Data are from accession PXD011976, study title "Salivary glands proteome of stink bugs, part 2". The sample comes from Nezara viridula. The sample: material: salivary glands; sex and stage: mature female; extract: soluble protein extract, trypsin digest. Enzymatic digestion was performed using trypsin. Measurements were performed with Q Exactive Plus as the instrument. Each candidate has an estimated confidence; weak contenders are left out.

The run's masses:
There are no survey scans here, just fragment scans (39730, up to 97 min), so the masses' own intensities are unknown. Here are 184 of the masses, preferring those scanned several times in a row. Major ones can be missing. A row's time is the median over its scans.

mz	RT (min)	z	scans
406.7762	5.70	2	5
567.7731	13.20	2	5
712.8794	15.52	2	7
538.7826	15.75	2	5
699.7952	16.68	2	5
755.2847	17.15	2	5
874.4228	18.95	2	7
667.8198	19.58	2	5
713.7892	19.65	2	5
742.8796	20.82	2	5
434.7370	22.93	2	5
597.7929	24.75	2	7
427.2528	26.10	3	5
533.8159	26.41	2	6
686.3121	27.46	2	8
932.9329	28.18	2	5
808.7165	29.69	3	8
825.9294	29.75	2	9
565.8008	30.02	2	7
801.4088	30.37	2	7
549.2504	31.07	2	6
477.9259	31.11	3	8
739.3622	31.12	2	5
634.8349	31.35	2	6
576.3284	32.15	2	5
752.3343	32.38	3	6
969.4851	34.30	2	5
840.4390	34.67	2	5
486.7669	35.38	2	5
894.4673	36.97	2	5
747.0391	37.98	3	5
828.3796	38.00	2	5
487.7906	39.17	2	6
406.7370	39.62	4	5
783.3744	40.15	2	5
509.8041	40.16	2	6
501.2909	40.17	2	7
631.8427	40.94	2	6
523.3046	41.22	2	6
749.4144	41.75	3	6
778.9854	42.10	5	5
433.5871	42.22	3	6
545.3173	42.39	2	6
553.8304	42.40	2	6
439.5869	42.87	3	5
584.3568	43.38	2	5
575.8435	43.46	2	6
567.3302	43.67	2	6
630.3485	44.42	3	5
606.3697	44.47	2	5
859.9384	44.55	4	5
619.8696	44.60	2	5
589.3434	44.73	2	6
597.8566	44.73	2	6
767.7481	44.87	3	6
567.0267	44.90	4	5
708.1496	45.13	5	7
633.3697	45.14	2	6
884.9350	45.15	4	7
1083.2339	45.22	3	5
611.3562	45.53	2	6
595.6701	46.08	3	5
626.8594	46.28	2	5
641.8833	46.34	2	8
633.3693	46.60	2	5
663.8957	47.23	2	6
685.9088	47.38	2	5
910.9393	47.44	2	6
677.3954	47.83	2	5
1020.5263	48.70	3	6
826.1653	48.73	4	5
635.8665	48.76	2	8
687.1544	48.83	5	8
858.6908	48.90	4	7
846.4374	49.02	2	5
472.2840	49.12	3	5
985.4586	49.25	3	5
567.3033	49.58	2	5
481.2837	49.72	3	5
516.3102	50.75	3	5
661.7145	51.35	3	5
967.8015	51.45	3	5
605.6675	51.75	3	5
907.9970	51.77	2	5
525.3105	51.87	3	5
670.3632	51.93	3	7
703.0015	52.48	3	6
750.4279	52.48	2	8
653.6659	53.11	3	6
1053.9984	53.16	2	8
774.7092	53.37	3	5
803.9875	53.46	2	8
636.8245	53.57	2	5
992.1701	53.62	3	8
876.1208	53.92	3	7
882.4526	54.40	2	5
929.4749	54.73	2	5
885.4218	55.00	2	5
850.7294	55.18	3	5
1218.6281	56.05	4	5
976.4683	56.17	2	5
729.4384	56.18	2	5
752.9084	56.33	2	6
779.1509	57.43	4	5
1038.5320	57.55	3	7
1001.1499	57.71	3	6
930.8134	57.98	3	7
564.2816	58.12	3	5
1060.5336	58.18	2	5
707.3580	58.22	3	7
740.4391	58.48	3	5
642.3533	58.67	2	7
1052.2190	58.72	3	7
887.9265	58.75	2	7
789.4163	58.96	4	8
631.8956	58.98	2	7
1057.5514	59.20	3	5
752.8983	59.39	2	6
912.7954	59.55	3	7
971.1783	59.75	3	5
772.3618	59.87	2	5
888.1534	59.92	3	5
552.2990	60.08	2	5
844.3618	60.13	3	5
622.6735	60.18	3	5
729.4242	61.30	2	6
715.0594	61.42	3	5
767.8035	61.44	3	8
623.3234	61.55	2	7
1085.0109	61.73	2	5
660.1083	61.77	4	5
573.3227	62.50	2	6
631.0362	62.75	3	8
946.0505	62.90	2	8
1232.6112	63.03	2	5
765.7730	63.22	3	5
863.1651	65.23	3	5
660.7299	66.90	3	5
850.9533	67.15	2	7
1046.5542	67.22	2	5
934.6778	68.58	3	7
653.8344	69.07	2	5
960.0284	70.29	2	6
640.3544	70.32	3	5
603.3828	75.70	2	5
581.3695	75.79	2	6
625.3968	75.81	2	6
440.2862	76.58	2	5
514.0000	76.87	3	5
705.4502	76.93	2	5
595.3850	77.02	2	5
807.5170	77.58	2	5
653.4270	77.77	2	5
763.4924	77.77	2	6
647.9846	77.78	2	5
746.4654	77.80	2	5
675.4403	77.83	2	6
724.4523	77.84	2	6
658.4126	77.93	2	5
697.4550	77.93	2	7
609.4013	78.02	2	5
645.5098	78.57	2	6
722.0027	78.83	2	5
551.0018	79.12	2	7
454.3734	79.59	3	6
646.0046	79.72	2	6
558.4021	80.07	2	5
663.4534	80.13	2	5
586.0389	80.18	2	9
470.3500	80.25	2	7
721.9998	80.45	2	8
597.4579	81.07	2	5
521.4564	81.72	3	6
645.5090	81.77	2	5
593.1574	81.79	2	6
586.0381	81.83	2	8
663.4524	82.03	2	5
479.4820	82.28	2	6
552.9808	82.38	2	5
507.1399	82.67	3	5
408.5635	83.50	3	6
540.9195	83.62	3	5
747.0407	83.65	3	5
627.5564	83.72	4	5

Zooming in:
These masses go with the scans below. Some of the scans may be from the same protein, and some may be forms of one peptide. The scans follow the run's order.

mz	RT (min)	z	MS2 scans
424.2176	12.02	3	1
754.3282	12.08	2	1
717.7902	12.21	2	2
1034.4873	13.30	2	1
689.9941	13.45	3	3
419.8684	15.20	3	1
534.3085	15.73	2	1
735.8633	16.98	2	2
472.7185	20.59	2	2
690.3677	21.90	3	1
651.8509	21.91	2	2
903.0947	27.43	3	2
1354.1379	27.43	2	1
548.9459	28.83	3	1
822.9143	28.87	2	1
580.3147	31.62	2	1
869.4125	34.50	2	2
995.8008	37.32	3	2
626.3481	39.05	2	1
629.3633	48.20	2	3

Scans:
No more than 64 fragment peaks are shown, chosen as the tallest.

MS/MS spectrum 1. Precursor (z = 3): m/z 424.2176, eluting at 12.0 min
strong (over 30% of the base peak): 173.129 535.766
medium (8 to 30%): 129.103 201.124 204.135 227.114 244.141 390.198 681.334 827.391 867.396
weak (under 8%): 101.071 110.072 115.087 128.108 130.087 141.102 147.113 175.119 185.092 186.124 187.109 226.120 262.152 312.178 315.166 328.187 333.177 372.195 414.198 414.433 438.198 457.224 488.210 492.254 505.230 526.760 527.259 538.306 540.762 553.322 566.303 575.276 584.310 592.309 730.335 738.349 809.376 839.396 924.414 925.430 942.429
Sequences that fit:
1. SLSRPPQDGEGK, probability 99%
Peak identities:
mz,ion
147.113,y1
204.135,y2
333.177,y3
390.198,y4
505.230,y5
730.335,y7
827.391,y8
414.198,y8++
492.254,y9++
535.766,y10++
592.309,y11++
201.124,b2
129.103,y1-H2O
130.087,y1-NH3
186.124,y2-H2O
187.109,y2-NH3
315.166,y3-H2O
809.376,y8-H2O
526.760,y10-H2O++
262.152,b5-H2O++
173.129,a2
226.120,int(PQ)
244.141,int(SR)
438.198,int(PPQD)
101.071,imm(Q)
527.259,y10-H2O++ isotope

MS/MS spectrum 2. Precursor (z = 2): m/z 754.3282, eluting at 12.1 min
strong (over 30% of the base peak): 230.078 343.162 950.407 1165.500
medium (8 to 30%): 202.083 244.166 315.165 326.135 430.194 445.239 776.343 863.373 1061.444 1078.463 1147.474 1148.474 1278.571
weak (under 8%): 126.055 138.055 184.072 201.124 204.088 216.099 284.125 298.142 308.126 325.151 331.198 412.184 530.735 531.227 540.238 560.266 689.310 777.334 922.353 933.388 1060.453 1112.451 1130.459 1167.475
Sequences that fit:
1. NDISQSSSEDNSPK, probability 99%
Peak identities:
mz,ion
244.166,y2
331.198,y3
445.239,y4
560.266,y5
689.310,y6
776.343,y7
863.373,y8
950.407,y9
1078.463,y10
1165.500,y11
1278.571,y12
230.078,b2
343.162,b3
430.194,b4
933.388,y9-NH3
1060.453,y10-H2O
1061.444,y10-NH3
530.735,y10-H2O++
531.227,y10-NH3++
1147.474,y11-H2O
1148.474,y11-NH3
325.151,b3-H2O
326.135,b3-NH3
412.184,b4-H2O
540.238,b5-H2O
202.083,a2
315.165,a3
201.124,int(IS)
216.099,int(SQ)

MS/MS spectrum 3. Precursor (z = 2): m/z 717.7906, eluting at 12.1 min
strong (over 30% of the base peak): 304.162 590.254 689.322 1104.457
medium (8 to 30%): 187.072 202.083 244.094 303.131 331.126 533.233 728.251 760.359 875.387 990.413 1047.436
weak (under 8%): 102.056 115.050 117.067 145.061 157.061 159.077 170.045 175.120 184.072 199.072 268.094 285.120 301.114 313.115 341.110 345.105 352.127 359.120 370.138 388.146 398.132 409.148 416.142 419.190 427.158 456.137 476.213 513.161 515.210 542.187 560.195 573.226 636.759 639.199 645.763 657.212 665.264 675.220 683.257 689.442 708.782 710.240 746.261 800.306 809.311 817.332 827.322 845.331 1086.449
Sequences that fit:
1. SGGEGGDDAVGGGDER, probability 99%
Peak identities:
mz,ion
175.120,y1
304.162,y2
419.190,y3
476.213,y4
533.233,y5
590.254,y6
689.322,y7
760.359,y8
875.387,y9
990.413,y10
1047.436,y11
1104.457,y12
645.763,y14++
145.061,b2
202.083,b3
331.126,b4
388.146,b5
560.195,b7
675.220,b8
746.261,b9
845.331,b10
573.226,y6-NH3
1086.449,y12-H2O
636.759,y14-H2O++
665.264,y15-H2O++
184.072,b3-H2O
313.115,b4-H2O
370.138,b5-H2O
427.158,b6-H2O
542.187,b7-H2O
657.212,b8-H2O
728.251,b9-H2O
827.322,b10-H2O
117.067,a2
303.131,a4
817.332,a10
708.782,parent-H2O++
115.050,int(GG)
159.077,int(GE-CO)
187.072,int(GE)
244.094,int(GGE)
301.114,int(GGEG)
345.105,int(GGDD)
359.120,int(EGGD)
102.056,imm(E)

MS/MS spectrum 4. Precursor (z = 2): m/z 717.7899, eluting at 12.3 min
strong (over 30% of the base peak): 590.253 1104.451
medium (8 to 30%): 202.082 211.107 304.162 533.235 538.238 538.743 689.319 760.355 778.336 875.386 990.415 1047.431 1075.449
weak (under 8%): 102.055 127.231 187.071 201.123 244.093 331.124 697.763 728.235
The same precursor as scan 3 and at about the same time. The peaks in common include that scan's y5, y6, y7, y8, y9, y10, y11 and y12.
Sequences that fit:
1. SGGEGGDDAVGGGDER, probability 99%
Peak identities:
mz,ion
304.162,y2
533.235,y5
590.253,y6
689.319,y7
760.355,y8
875.386,y9
990.415,y10
1047.431,y11
1104.451,y12
202.082,b3
331.124,b4
187.071,int(GE)
244.093,int(GGE)
102.055,imm(E)

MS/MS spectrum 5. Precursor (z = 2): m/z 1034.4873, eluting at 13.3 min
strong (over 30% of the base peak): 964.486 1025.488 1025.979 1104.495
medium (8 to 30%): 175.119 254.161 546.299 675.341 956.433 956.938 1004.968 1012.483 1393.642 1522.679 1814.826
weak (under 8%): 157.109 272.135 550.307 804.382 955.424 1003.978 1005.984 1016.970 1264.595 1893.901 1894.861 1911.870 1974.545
Sequences that fit:
1. RPPAQPTTDGNEEEGTVNR, probability 90%
Peak identities:
mz,ion
175.119,y1
546.299,y5
675.341,y6
804.382,y7
1104.495,y10
1814.826,y17
1911.870,y18
956.433,y18++
254.161,b2
550.307,b5
964.486,b9
1264.595,b12
1393.642,b13
1522.679,b14
157.109,y1-H2O
272.135,y2-NH3
1894.861,y18-NH3
1025.488,parent-H2O++
1025.979,parent-NH3++
956.938,y18++ isotope

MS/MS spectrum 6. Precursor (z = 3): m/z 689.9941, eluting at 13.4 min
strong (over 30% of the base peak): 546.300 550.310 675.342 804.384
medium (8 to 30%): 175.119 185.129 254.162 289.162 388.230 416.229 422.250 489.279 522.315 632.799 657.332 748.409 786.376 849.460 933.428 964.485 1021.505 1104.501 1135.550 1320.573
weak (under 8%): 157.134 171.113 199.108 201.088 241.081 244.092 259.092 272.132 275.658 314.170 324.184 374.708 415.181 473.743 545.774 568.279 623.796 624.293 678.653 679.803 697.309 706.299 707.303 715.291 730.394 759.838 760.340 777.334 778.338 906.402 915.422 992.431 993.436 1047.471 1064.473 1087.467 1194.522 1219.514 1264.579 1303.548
The same neutral mass as scan 5, at another charge and at about the same time. Recurring here: that scan's b2, b5, b9, y1, y5, y6, y7 and y10.
Sequences that fit:
1. RPPAQPTTDGNEEEGTVNR, probability 99%
Peak identities:
mz,ion
175.119,y1
289.162,y2
388.230,y3
489.279,y4
546.300,y5
675.342,y6
804.384,y7
933.428,y8
1047.471,y9
1104.501,y10
1219.514,y11
1320.573,y12
759.838,y14++
254.162,b2
422.250,b4
550.310,b5
275.658,b5++
324.184,b6++
748.409,b7
374.708,b7++
849.460,b8
964.485,b9
1021.505,b10
1135.550,b11
568.279,b11++
632.799,b12++
272.132,y2-NH3
657.332,y6-H2O
786.376,y7-H2O
915.422,y8-H2O
1087.467,y10-NH3
1303.548,y12-NH3
730.394,b7-H2O
416.229,b8-H2O++
473.743,b9-H2O++
623.796,b12-H2O++
522.315,a5
171.113,int(PT-CO)
199.108,int(PT)
241.081,int(EE-H2O)
244.092,int(NE)
259.092,int(EE)
415.181,int(PTTD)
624.293,b12-H2O++ isotope
760.340,y14++ isotope

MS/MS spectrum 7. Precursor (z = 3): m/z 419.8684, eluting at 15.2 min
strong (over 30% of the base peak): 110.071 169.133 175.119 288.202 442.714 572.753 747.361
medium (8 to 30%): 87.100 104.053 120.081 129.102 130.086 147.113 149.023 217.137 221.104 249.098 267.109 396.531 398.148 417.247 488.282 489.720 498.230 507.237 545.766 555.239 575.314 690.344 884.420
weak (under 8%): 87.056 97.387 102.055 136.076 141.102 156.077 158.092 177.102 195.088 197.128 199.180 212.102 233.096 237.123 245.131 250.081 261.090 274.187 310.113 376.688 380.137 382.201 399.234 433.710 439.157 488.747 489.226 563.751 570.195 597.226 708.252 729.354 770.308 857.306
Sequences that fit:
1. LMEHGDSAEIR, probability 99%
Peak identities:
mz,ion
175.119,y1
288.202,y2
417.247,y3
488.282,y4
575.314,y5
690.344,y6
747.361,y7
884.420,y8
442.714,y8++
507.237,y9++
572.753,y10++
245.131,b2
770.308,b7
158.092,y1-NH3
399.234,y3-H2O
729.354,y7-H2O
433.710,y8-H2O++
498.230,y9-H2O++
563.751,y10-H2O++
217.137,a2
195.088,int(HG)
233.096,int(ME-CO)
249.098,int(EH-H2O)
261.090,int(ME)
267.109,int(EH)
310.113,int(HGD)
380.137,int(MEH-H2O)
398.148,int(MEH)
439.157,int(EHGD)
102.055,imm(E)
104.053,imm(M)
110.071,imm(H)

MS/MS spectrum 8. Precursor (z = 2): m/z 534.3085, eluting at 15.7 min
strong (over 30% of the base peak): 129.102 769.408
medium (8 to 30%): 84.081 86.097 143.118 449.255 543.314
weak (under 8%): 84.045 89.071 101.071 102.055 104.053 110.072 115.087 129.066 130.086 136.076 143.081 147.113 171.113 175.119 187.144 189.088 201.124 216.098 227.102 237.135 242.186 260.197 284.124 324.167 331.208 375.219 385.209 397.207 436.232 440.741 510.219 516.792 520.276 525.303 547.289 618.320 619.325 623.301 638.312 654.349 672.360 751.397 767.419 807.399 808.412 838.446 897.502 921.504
Sequences that fit:
1. GIKPEPGEIK, probability 99%
Peak identities:
mz,ion
147.113,y1
260.197,y2
543.314,y5
672.360,y6
769.408,y7
385.209,y7++
897.502,y8
449.255,y8++
171.113,b2
525.303,b5
808.412,b8
921.504,b9
129.102,y1-H2O
130.086,y1-NH3
242.186,y2-H2O
654.349,y6-H2O
751.397,y7-H2O
440.741,y8-NH3++
143.118,a2
227.102,int(PE)
284.124,int(EPG)
397.207,int(PGEI)
510.219,int(PEPGE)
623.301,int(PEPGEI)
84.045,imm(E-H2O)
84.081,imm(K-NH3)
86.097,imm(L/I)
102.055,imm(E)

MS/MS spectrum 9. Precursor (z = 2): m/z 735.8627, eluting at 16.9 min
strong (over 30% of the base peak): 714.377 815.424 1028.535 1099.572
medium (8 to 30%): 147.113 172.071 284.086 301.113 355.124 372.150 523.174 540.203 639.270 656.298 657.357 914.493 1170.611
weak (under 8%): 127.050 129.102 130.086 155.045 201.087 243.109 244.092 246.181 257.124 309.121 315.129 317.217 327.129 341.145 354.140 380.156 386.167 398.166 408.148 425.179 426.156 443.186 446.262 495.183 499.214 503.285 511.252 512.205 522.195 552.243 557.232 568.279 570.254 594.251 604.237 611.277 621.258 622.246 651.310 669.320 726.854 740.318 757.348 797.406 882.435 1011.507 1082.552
Sequences that fit:
1. GNEAANVTGPGGEAVK, probability 99%
Peak identities:
mz,ion
147.113,y1
246.181,y2
317.217,y3
446.262,y4
503.285,y5
657.357,y7
714.377,y8
815.424,y9
914.493,y10
1028.535,y11
1099.572,y12
1170.611,y13
172.071,b2
301.113,b3
372.150,b4
443.186,b5
557.232,b6
656.298,b7
757.348,b8
129.102,y1-H2O
130.086,y1-NH3
797.406,y9-H2O
1011.507,y11-NH3
1082.552,y12-NH3
155.045,b2-NH3
284.086,b3-NH3
354.140,b4-H2O
355.124,b4-NH3
425.179,b5-H2O
426.156,b5-NH3
540.203,b6-NH3
639.270,b7-NH3
740.318,b8-NH3
726.854,parent-H2O++
201.087,int(EA)
244.092,int(NE)
257.124,int(AAN)
315.129,int(NEA)
341.145,int(PGGE)
386.167,int(NEAA)
511.252,int(PGGEAV)

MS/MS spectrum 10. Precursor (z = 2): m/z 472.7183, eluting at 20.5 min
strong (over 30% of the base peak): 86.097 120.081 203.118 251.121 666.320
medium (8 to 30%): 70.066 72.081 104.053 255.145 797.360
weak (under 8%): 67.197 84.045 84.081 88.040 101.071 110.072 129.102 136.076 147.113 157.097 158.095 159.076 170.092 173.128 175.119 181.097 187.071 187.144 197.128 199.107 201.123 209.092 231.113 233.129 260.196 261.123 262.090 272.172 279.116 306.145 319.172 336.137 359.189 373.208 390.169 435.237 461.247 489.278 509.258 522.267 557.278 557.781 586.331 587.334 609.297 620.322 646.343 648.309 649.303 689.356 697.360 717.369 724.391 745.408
Sequences that fit:
1. FMGSSYPR, probability 99%
Peak identities:
mz,ion
175.119,y1
272.172,y2
435.237,y3
522.267,y4
609.297,y5
666.320,y6
797.360,y7
279.116,b2
336.137,b3
158.095,y1-NH3
255.145,y2-NH3
648.309,y6-H2O
251.121,a2
233.129,int(YP-CO)
261.123,int(YP)
70.066,imm(P)
104.053,imm(M)
120.081,imm(F)
136.076,imm(Y)
Likely also present: EPPMGLGSR, 2+, precursor 472.24. Ions: y3 319.172, y5 489.278, y6 620.322, y7 717.369

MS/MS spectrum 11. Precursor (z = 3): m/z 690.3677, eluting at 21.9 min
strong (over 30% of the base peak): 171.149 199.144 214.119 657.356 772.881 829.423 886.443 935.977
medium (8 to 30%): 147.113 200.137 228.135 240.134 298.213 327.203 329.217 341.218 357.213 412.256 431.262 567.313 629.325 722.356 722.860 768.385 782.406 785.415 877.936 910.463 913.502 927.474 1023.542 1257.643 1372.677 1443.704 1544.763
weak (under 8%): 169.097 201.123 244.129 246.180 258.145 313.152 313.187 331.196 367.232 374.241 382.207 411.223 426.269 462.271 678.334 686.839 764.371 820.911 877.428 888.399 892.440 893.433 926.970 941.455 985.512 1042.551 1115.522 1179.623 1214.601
Sequences that fit:
1. VVVNITADSQEKQPEGQVK, probability 99%
Peak identities:
mz,ion
147.113,y1
246.180,y2
374.241,y3
431.262,y4
657.356,y6
785.415,y7
913.502,y8
1042.551,y9
1257.643,y11
629.325,y11++
1372.677,y12
686.839,y12++
1443.704,y13
722.356,y13++
1544.763,y14
772.881,y14++
829.423,y15++
886.443,y16++
935.977,y17++
985.512,y18++
199.144,b2
298.213,b3
412.256,b4
357.213,y3-NH3
768.385,y7-NH3
764.371,y14-NH3++
820.911,y15-NH3++
877.936,y16-NH3++
926.970,y17-H2O++
927.474,y17-NH3++
171.149,a2
200.137,int(NI-CO)
214.119,int(VN)
228.135,int(NI)
240.134,int(EK-H2O)
258.145,int(EK)
313.187,int(VVN)
327.203,int(VNI)
426.269,int(VVNI)
722.860,y13++ isotope

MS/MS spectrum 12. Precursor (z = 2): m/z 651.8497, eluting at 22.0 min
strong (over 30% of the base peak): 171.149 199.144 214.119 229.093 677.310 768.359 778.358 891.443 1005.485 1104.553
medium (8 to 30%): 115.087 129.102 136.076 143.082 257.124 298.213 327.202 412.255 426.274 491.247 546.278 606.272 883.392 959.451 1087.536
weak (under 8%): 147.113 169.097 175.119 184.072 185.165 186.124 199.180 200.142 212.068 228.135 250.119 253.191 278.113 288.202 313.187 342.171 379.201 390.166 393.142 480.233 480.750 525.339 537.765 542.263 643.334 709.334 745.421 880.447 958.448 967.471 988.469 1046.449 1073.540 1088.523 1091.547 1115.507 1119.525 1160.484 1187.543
Relative to scan 11, the neutral mass is about 766.40 Da lighter. The peaks in common include scan 11's b2, b3, b4 and y1. Shifted by that mass: that scan's y11 to 491.247 (y4 here), y12 to 606.272 (y5 here), y13 to 677.310 (y6 here), y14 to 778.358 (y7 here).
Sequences that fit:
1. VVVNITADSQEK, probability 99%
Peak identities:
mz,ion
147.113,y1
491.247,y4
606.272,y5
677.310,y6
778.358,y7
891.443,y8
1005.485,y9
1104.553,y10
199.144,b2
298.213,b3
412.255,b4
525.339,b5
129.102,y1-H2O
1087.536,y10-NH3
171.149,a2
643.334,parent-NH3++
186.124,int(VN-CO)
214.119,int(VN)
228.135,int(NI)
313.187,int(VVN)
327.202,int(VNI)
426.274,int(VVNI)

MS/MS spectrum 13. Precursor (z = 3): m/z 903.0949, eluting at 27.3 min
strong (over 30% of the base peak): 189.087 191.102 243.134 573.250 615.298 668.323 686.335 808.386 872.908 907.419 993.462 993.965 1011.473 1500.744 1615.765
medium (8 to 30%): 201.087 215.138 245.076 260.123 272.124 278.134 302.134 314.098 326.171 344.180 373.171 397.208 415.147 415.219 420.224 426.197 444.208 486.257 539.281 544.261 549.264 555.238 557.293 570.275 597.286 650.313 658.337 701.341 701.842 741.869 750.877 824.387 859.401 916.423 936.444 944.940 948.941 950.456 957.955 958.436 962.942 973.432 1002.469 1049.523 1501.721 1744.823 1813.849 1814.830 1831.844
Sequences that fit:
1. LETAEAAPPPQETTQAVHNTVDESTA, probability 90%
Peak identities:
mz,ion
191.102,y2
278.134,y3
962.942,y18++
1011.473,y19++
243.134,b2
344.180,b3
415.219,b4
544.261,b5
615.298,b6
686.335,b7
260.123,y3-H2O
1002.469,y19-H2O++
326.171,b3-H2O
397.208,b4-H2O
597.286,b6-H2O
668.323,b7-H2O
215.138,a2
658.337,a7
272.124,int(AEA)
302.134,int(ETA)
373.171,int(TAEA)
420.224,int(PPPQ)
549.264,int(PPPQE)
650.313,int(PPPQET)

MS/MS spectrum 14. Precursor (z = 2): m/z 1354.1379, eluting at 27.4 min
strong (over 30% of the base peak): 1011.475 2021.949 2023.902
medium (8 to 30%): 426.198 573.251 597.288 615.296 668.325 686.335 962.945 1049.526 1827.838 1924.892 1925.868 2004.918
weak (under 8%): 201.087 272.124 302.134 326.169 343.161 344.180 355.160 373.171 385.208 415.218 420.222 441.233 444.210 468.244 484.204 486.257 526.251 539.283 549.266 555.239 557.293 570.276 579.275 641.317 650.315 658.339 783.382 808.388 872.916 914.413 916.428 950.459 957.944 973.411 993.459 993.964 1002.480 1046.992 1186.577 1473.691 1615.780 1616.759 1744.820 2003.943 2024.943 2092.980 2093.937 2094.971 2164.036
Same neutral mass as scan 13, at another charge and at about the same time. Shared peaks include scan 13's b3, b4, b6, b7, y18++ and y19++.
Sequences that fit:
1. LETAEAAPPPQETTQAVHNTVDESTA, probability 90%
Peak identities:
mz,ion
973.411,y9
1473.691,y14
1827.838,y17
914.413,y17++
1924.892,y18
962.945,y18++
2021.949,y19
1011.475,y19++
2092.980,y20
1046.992,y20++
2164.036,y21
344.180,b3
415.218,b4
615.296,b6
686.335,b7
783.382,b8
2003.943,y19-H2O
2004.918,y19-NH3
1002.480,y19-H2O++
326.169,b3-H2O
526.251,b5-H2O
597.288,b6-H2O
668.325,b7-H2O
658.339,a7
201.087,int(AE)
272.124,int(AEA)
302.134,int(ETA)
343.161,int(AEAA)
355.160,int(PQE)
373.171,int(TAEA)
420.222,int(PPPQ)
549.266,int(PPPQE)
650.315,int(PPPQET)

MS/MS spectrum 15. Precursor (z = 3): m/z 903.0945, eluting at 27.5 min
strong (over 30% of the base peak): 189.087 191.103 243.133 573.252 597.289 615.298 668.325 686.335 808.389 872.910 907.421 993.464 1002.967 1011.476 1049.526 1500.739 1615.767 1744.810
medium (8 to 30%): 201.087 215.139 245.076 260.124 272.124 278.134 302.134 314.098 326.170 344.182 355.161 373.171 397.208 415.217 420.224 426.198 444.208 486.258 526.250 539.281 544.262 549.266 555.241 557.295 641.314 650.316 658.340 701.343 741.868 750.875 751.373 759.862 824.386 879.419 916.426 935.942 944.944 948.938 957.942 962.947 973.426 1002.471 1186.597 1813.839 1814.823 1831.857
The same neutral mass as scan 14, at another charge and at about the same time. Recurring here: that scan's b3, b4, b6, b7, y9, y18++ and y19++.
Sequences that fit:
1. LETAEAAPPPQETTQAVHNTVDESTA, probability 90%
Peak identities:
mz,ion
191.103,y2
278.134,y3
973.426,y9
962.947,y18++
1011.476,y19++
243.133,b2
344.182,b3
415.217,b4
544.262,b5
615.298,b6
686.335,b7
260.124,y3-H2O
1002.471,y19-H2O++
1002.967,y19-NH3++
326.170,b3-H2O
397.208,b4-H2O
526.250,b5-H2O
597.289,b6-H2O
668.325,b7-H2O
215.139,a2
658.340,a7
189.087,int(ST)
201.087,int(AE)
245.076,int(DE)
272.124,int(AEA)
302.134,int(ETA)
355.161,int(PQE)
373.171,int(TAEA)
420.224,int(PPPQ)
549.266,int(PPPQE)
650.316,int(PPPQET)

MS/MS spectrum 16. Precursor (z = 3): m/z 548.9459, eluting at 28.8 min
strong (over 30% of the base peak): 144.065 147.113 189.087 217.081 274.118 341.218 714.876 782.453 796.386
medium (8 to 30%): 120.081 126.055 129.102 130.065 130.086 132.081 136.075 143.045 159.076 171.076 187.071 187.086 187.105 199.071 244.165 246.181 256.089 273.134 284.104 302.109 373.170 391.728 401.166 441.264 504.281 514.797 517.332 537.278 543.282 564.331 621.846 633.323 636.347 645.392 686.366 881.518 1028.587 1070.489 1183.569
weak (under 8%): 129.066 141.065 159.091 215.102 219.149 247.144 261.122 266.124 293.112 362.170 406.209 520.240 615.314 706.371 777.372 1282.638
Sequences that fit:
1. DTGEDVFVHQSAIVK, probability 99%
Peak identities:
mz,ion
147.113,y1
246.181,y2
517.332,y5
645.392,y6
782.453,y7
391.728,y7++
881.518,y8
441.264,y8++
1028.587,y9
514.797,y9++
564.331,y10++
621.846,y11++
686.366,y12++
714.876,y13++
217.081,b2
129.102,y1-H2O
130.086,y1-NH3
199.071,b2-H2O
189.087,a2
141.065,int(TG-H2O)
159.076,int(TG)
187.071,int(GE)
215.102,int(DV)
219.149,int(VF-CO)
247.144,int(VF)
266.124,int(HQ)
362.170,int(DVF)
401.166,int(GEDV)
120.081,imm(F)
Likely also present: DWYEYPPK, 2+, precursor 549.25. Ions: y2 244.165, y3 341.218, y4 504.281, y5 633.323, y6 796.386

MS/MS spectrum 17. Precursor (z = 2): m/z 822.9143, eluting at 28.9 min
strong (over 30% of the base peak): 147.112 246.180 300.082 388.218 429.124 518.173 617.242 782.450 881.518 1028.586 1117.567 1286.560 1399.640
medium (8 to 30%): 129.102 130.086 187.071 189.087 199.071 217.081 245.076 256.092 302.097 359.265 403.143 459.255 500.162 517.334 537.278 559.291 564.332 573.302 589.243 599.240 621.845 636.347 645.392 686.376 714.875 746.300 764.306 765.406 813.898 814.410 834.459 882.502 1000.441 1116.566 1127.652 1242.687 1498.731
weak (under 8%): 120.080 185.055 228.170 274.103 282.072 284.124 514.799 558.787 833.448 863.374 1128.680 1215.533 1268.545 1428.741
The same neutral mass as scan 16, at another charge and at about the same time. The peaks in common include that scan's y7, y8, y9, y9++, y10++, y11++, y12++ and y13++.
Sequences that fit:
1. DTGEDVFVHQSAIVK, probability 99%
Peak identities:
mz,ion
147.112,y1
246.180,y2
359.265,y3
517.334,y5
645.392,y6
782.450,y7
881.518,y8
1028.586,y9
514.799,y9++
1127.652,y10
564.332,y10++
1242.687,y11
621.845,y11++
686.376,y12++
1428.741,y13
714.875,y13++
765.406,y14++
217.081,b2
274.103,b3
403.143,b4
518.173,b5
617.242,b6
764.306,b7
863.374,b8
1000.441,b9
1215.533,b11
1286.560,b12
1399.640,b13
1498.731,b14
129.102,y1-H2O
130.086,y1-NH3
228.170,y2-H2O
199.071,b2-H2O
256.092,b3-H2O
500.162,b5-H2O
746.300,b7-H2O
1268.545,b12-H2O
189.087,a2
589.243,a6
813.898,parent-H2O++
814.410,parent-NH3++
187.071,int(GE)
245.076,int(ED)
302.097,int(GED)
120.080,imm(F)

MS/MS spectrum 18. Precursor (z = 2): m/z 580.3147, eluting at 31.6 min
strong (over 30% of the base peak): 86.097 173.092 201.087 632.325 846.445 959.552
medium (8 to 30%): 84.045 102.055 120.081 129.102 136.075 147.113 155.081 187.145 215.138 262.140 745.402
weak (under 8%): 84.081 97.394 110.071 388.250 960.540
Sequences that fit:
1. AELTLEDLQK, probability 99%
Peak identities:
mz,ion
147.113,y1
388.250,y3
632.325,y5
745.402,y6
846.445,y7
959.552,y8
201.087,b2
129.102,y1-H2O
173.092,a2
187.145,int(LT-CO)
215.138,int(LT)
84.045,imm(E-H2O)
84.081,imm(K-NH3)
86.097,imm(L/I)
102.055,imm(E)

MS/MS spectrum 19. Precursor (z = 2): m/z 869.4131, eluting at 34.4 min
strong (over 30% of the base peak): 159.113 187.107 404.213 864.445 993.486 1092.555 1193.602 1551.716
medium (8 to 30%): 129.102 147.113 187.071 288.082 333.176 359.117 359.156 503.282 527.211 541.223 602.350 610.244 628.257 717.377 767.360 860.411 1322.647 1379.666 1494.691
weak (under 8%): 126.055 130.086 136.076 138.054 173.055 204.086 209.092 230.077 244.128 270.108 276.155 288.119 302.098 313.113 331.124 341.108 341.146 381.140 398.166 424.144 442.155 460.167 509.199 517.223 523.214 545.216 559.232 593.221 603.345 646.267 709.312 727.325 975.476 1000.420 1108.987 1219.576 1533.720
Sequences that fit:
1. SVGDGETVEFDVVAGEK, probability 99%
Peak identities:
mz,ion
147.113,y1
276.155,y2
333.176,y3
404.213,y4
503.282,y5
602.350,y6
717.377,y7
864.445,y8
993.486,y9
1092.555,y10
1193.602,y11
1322.647,y12
1379.666,y13
1494.691,y14
1551.716,y15
187.107,b2
244.128,b3
359.156,b4
545.216,b6
646.267,b7
129.102,y1-H2O
130.086,y1-NH3
975.476,y9-H2O
767.360,y15-H2O++
341.146,b4-H2O
398.166,b5-H2O
527.211,b6-H2O
628.257,b7-H2O
727.325,b8-H2O
159.113,a2
517.223,a6
860.411,parent-H2O++
173.055,int(GD)
187.071,int(GE)
230.077,int(GDG)
270.108,int(GET-H2O)
288.119,int(GET)
302.098,int(DGE)
359.117,int(GDGE)

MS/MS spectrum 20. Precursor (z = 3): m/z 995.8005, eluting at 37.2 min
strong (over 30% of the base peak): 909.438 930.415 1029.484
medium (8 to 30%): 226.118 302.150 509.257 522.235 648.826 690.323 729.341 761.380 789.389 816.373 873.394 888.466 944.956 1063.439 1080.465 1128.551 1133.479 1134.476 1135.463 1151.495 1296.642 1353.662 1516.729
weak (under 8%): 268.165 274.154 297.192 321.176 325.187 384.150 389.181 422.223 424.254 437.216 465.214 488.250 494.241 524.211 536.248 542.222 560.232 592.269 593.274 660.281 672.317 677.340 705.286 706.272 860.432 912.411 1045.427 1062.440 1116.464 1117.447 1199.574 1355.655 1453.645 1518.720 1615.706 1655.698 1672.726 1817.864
Sequences that fit: none found

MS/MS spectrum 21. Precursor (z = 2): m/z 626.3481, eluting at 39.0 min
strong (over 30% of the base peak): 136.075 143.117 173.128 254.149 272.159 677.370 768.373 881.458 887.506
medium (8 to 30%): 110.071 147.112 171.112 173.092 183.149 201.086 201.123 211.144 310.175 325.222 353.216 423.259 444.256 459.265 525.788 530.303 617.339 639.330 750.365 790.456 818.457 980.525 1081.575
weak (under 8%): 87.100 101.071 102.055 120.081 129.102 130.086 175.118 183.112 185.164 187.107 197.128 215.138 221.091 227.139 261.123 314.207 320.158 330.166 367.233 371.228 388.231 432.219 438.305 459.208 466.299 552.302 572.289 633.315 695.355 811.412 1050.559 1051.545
Sequences that fit:
1. GLTVLESELYK, probability 99%
Peak identities:
mz,ion
147.112,y1
310.175,y2
423.259,y3
552.302,y4
639.330,y5
768.373,y6
881.458,y7
980.525,y8
1081.575,y9
171.112,b2
272.159,b3
371.228,b4
129.102,y1-H2O
130.086,y1-NH3
750.365,y6-H2O
254.149,b3-H2O
353.216,b4-H2O
466.299,b5-H2O
811.412,b8-H2O
143.117,a2
617.339,parent-H2O++
173.128,int(TV-CO)
183.112,int(TV-H2O)
197.128,int(LT-H2O)
201.123,int(TV)
215.138,int(LT)
314.207,int(LTV)
330.166,int(LES)
459.208,int(LESE)
102.055,imm(E)
136.075,imm(Y)
Likely also present: AEYPLFAAVNR, 2+, precursor 625.83. Ions: y1 175.118, b2 201.086, y3 388.231, y4 459.265, y5 530.303, y6 677.370, y7 790.456, y8 887.506

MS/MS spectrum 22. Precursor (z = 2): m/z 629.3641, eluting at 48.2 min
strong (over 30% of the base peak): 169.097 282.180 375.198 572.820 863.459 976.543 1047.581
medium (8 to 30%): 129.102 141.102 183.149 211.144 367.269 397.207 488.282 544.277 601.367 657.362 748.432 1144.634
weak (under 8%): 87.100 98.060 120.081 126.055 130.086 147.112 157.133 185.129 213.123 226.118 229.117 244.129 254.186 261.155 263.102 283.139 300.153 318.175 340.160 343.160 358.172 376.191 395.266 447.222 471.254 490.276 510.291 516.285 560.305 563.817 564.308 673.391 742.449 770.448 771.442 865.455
Sequences that fit:
1. LPAIDFIIGGNK, probability 99%
Peak identities:
mz,ion
147.112,y1
261.155,y2
318.175,y3
375.198,y4
488.282,y5
601.367,y6
748.432,y7
863.459,y8
976.543,y9
1047.581,y10
1144.634,y11
572.820,y11++
211.144,b2
282.180,b3
395.266,b4
510.291,b5
657.362,b6
770.448,b7
129.102,y1-H2O
130.086,y1-NH3
244.129,y2-NH3
358.172,y4-NH3
471.254,y5-NH3
563.817,y11-H2O++
564.308,y11-NH3++
183.149,a2
254.186,a3
367.269,a4
742.449,a7
141.102,int(PA-CO)
157.133,int(AI-CO)
169.097,int(PA)
185.129,int(AI)
229.117,int(ID)
263.102,int(DF)
300.153,int(AID)
397.207,int(PAID)
447.222,int(AIDF)
544.277,int(PAIDF)
120.081,imm(F)

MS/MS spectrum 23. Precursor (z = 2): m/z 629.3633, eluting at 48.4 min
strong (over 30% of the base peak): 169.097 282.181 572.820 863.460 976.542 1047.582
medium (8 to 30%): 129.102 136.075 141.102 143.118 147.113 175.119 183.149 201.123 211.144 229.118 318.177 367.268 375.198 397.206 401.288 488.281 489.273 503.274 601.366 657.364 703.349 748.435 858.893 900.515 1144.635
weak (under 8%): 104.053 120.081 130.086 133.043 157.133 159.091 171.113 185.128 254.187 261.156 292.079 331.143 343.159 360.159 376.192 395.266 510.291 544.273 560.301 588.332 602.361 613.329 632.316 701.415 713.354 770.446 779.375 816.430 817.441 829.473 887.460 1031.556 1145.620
The same precursor as scan 22 and at about the same time. Recurring here: scan 22's y5, y6, y7, y8, y9, y10, y11 and y11++.
Sequences that fit:
1. LPAIDFIIGGNK, probability 99%
Peak identities:
mz,ion
147.113,y1
261.156,y2
318.177,y3
375.198,y4
488.281,y5
601.366,y6
748.435,y7
863.460,y8
976.542,y9
1047.582,y10
1144.635,y11
572.820,y11++
211.144,b2
282.181,b3
395.266,b4
510.291,b5
657.364,b6
770.446,b7
129.102,y1-H2O
130.086,y1-NH3
183.149,a2
254.187,a3
367.268,a4
141.102,int(PA-CO)
143.118,int(IG-CO)
157.133,int(AI-CO)
169.097,int(PA)
171.113,int(IG)
185.128,int(AI)
201.123,int(ID-CO)
229.118,int(ID)
397.206,int(PAID)
489.273,int(IDFI)
544.273,int(PAIDF)
120.081,imm(F)

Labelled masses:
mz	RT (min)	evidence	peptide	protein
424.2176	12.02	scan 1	SLSRPPQDGEGK	CSD domain-containing protein (A0A9P0EF43)
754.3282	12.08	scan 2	NDISQSSSEDNSPK	SAM domain-containing protein (A0A9P0H4D9)
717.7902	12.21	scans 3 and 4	SGGEGGDDAVGGGDER	CSD domain-containing protein (A0A9P0EF43)
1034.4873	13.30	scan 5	RPPAQPTTDGNEEEGTVNR	CSD domain-containing protein (A0A9P0EF43)
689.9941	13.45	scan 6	RPPAQPTTDGNEEEGTVNR	CSD domain-containing protein (A0A9P0EF43)
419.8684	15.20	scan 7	LMEHGDSAEIR	SAM domain-containing protein (A0A9P0H4D9)
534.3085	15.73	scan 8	GIKPEPGEIK	CSD domain-containing protein (A0A9P0EF43)
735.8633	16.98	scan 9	GNEAANVTGPGGEAVK	CSD domain-containing protein (A0A9P0EF43)
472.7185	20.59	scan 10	FMGSSYPR	CSD domain-containing protein (A0A9P0EF43)
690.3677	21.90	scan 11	VVVNITADSQEKQPEGQVK	CSD domain-containing protein (A0A9P0EF43)
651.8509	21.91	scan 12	VVVNITADSQEK	CSD domain-containing protein (A0A9P0EF43)
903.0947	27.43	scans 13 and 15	LETAEAAPPPQETTQAVHNTVDESTA	CSD domain-containing protein (A0A9P0EF43)
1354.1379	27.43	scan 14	LETAEAAPPPQETTQAVHNTVDESTA	CSD domain-containing protein (A0A9P0EF43)
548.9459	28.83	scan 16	DTGEDVFVHQSAIVK	CSD domain-containing protein (A0A9P0EF43)
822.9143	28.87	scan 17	DTGEDVFVHQSAIVK	CSD domain-containing protein (A0A9P0EF43)
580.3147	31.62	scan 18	AELTLEDLQK	SAM domain-containing protein (A0A9P0H4D9)
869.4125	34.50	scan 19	SVGDGETVEFDVVAGEK	CSD domain-containing protein (A0A9P0EF43)
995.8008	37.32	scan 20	unknown	-
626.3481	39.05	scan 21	GLTVLESELYK	SAM domain-containing protein (A0A9P0H4D9)
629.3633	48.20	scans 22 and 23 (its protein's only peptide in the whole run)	LPAIDFIIGGNK	Peptidase A1 domain-containing protein (A0A9P0HHD4) (rests on one peptide)

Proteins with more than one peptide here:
- Scans 1, 3, 4, 5, 6, 8, 9, 10, 11, 12, 13, 14, 15, 16, 17 and 19: 11 peptides of CSD domain-containing protein (NEZAVI_LOCUS5619, A0A9P0EF43). These scans cover residues 2-20, 50-64, 73-105, 130-148, 161-168, 181-196, 223-234 and 271-306 of its 306 residues.
- Scans 2, 7, 18 and 21: 4 peptides of SAM domain-containing protein (NEZAVI_LOCUS4110, A0A9P0H4D9). These scans cover residues 32-45, 269-278, 301-311 and 450-460 of its 647 residues.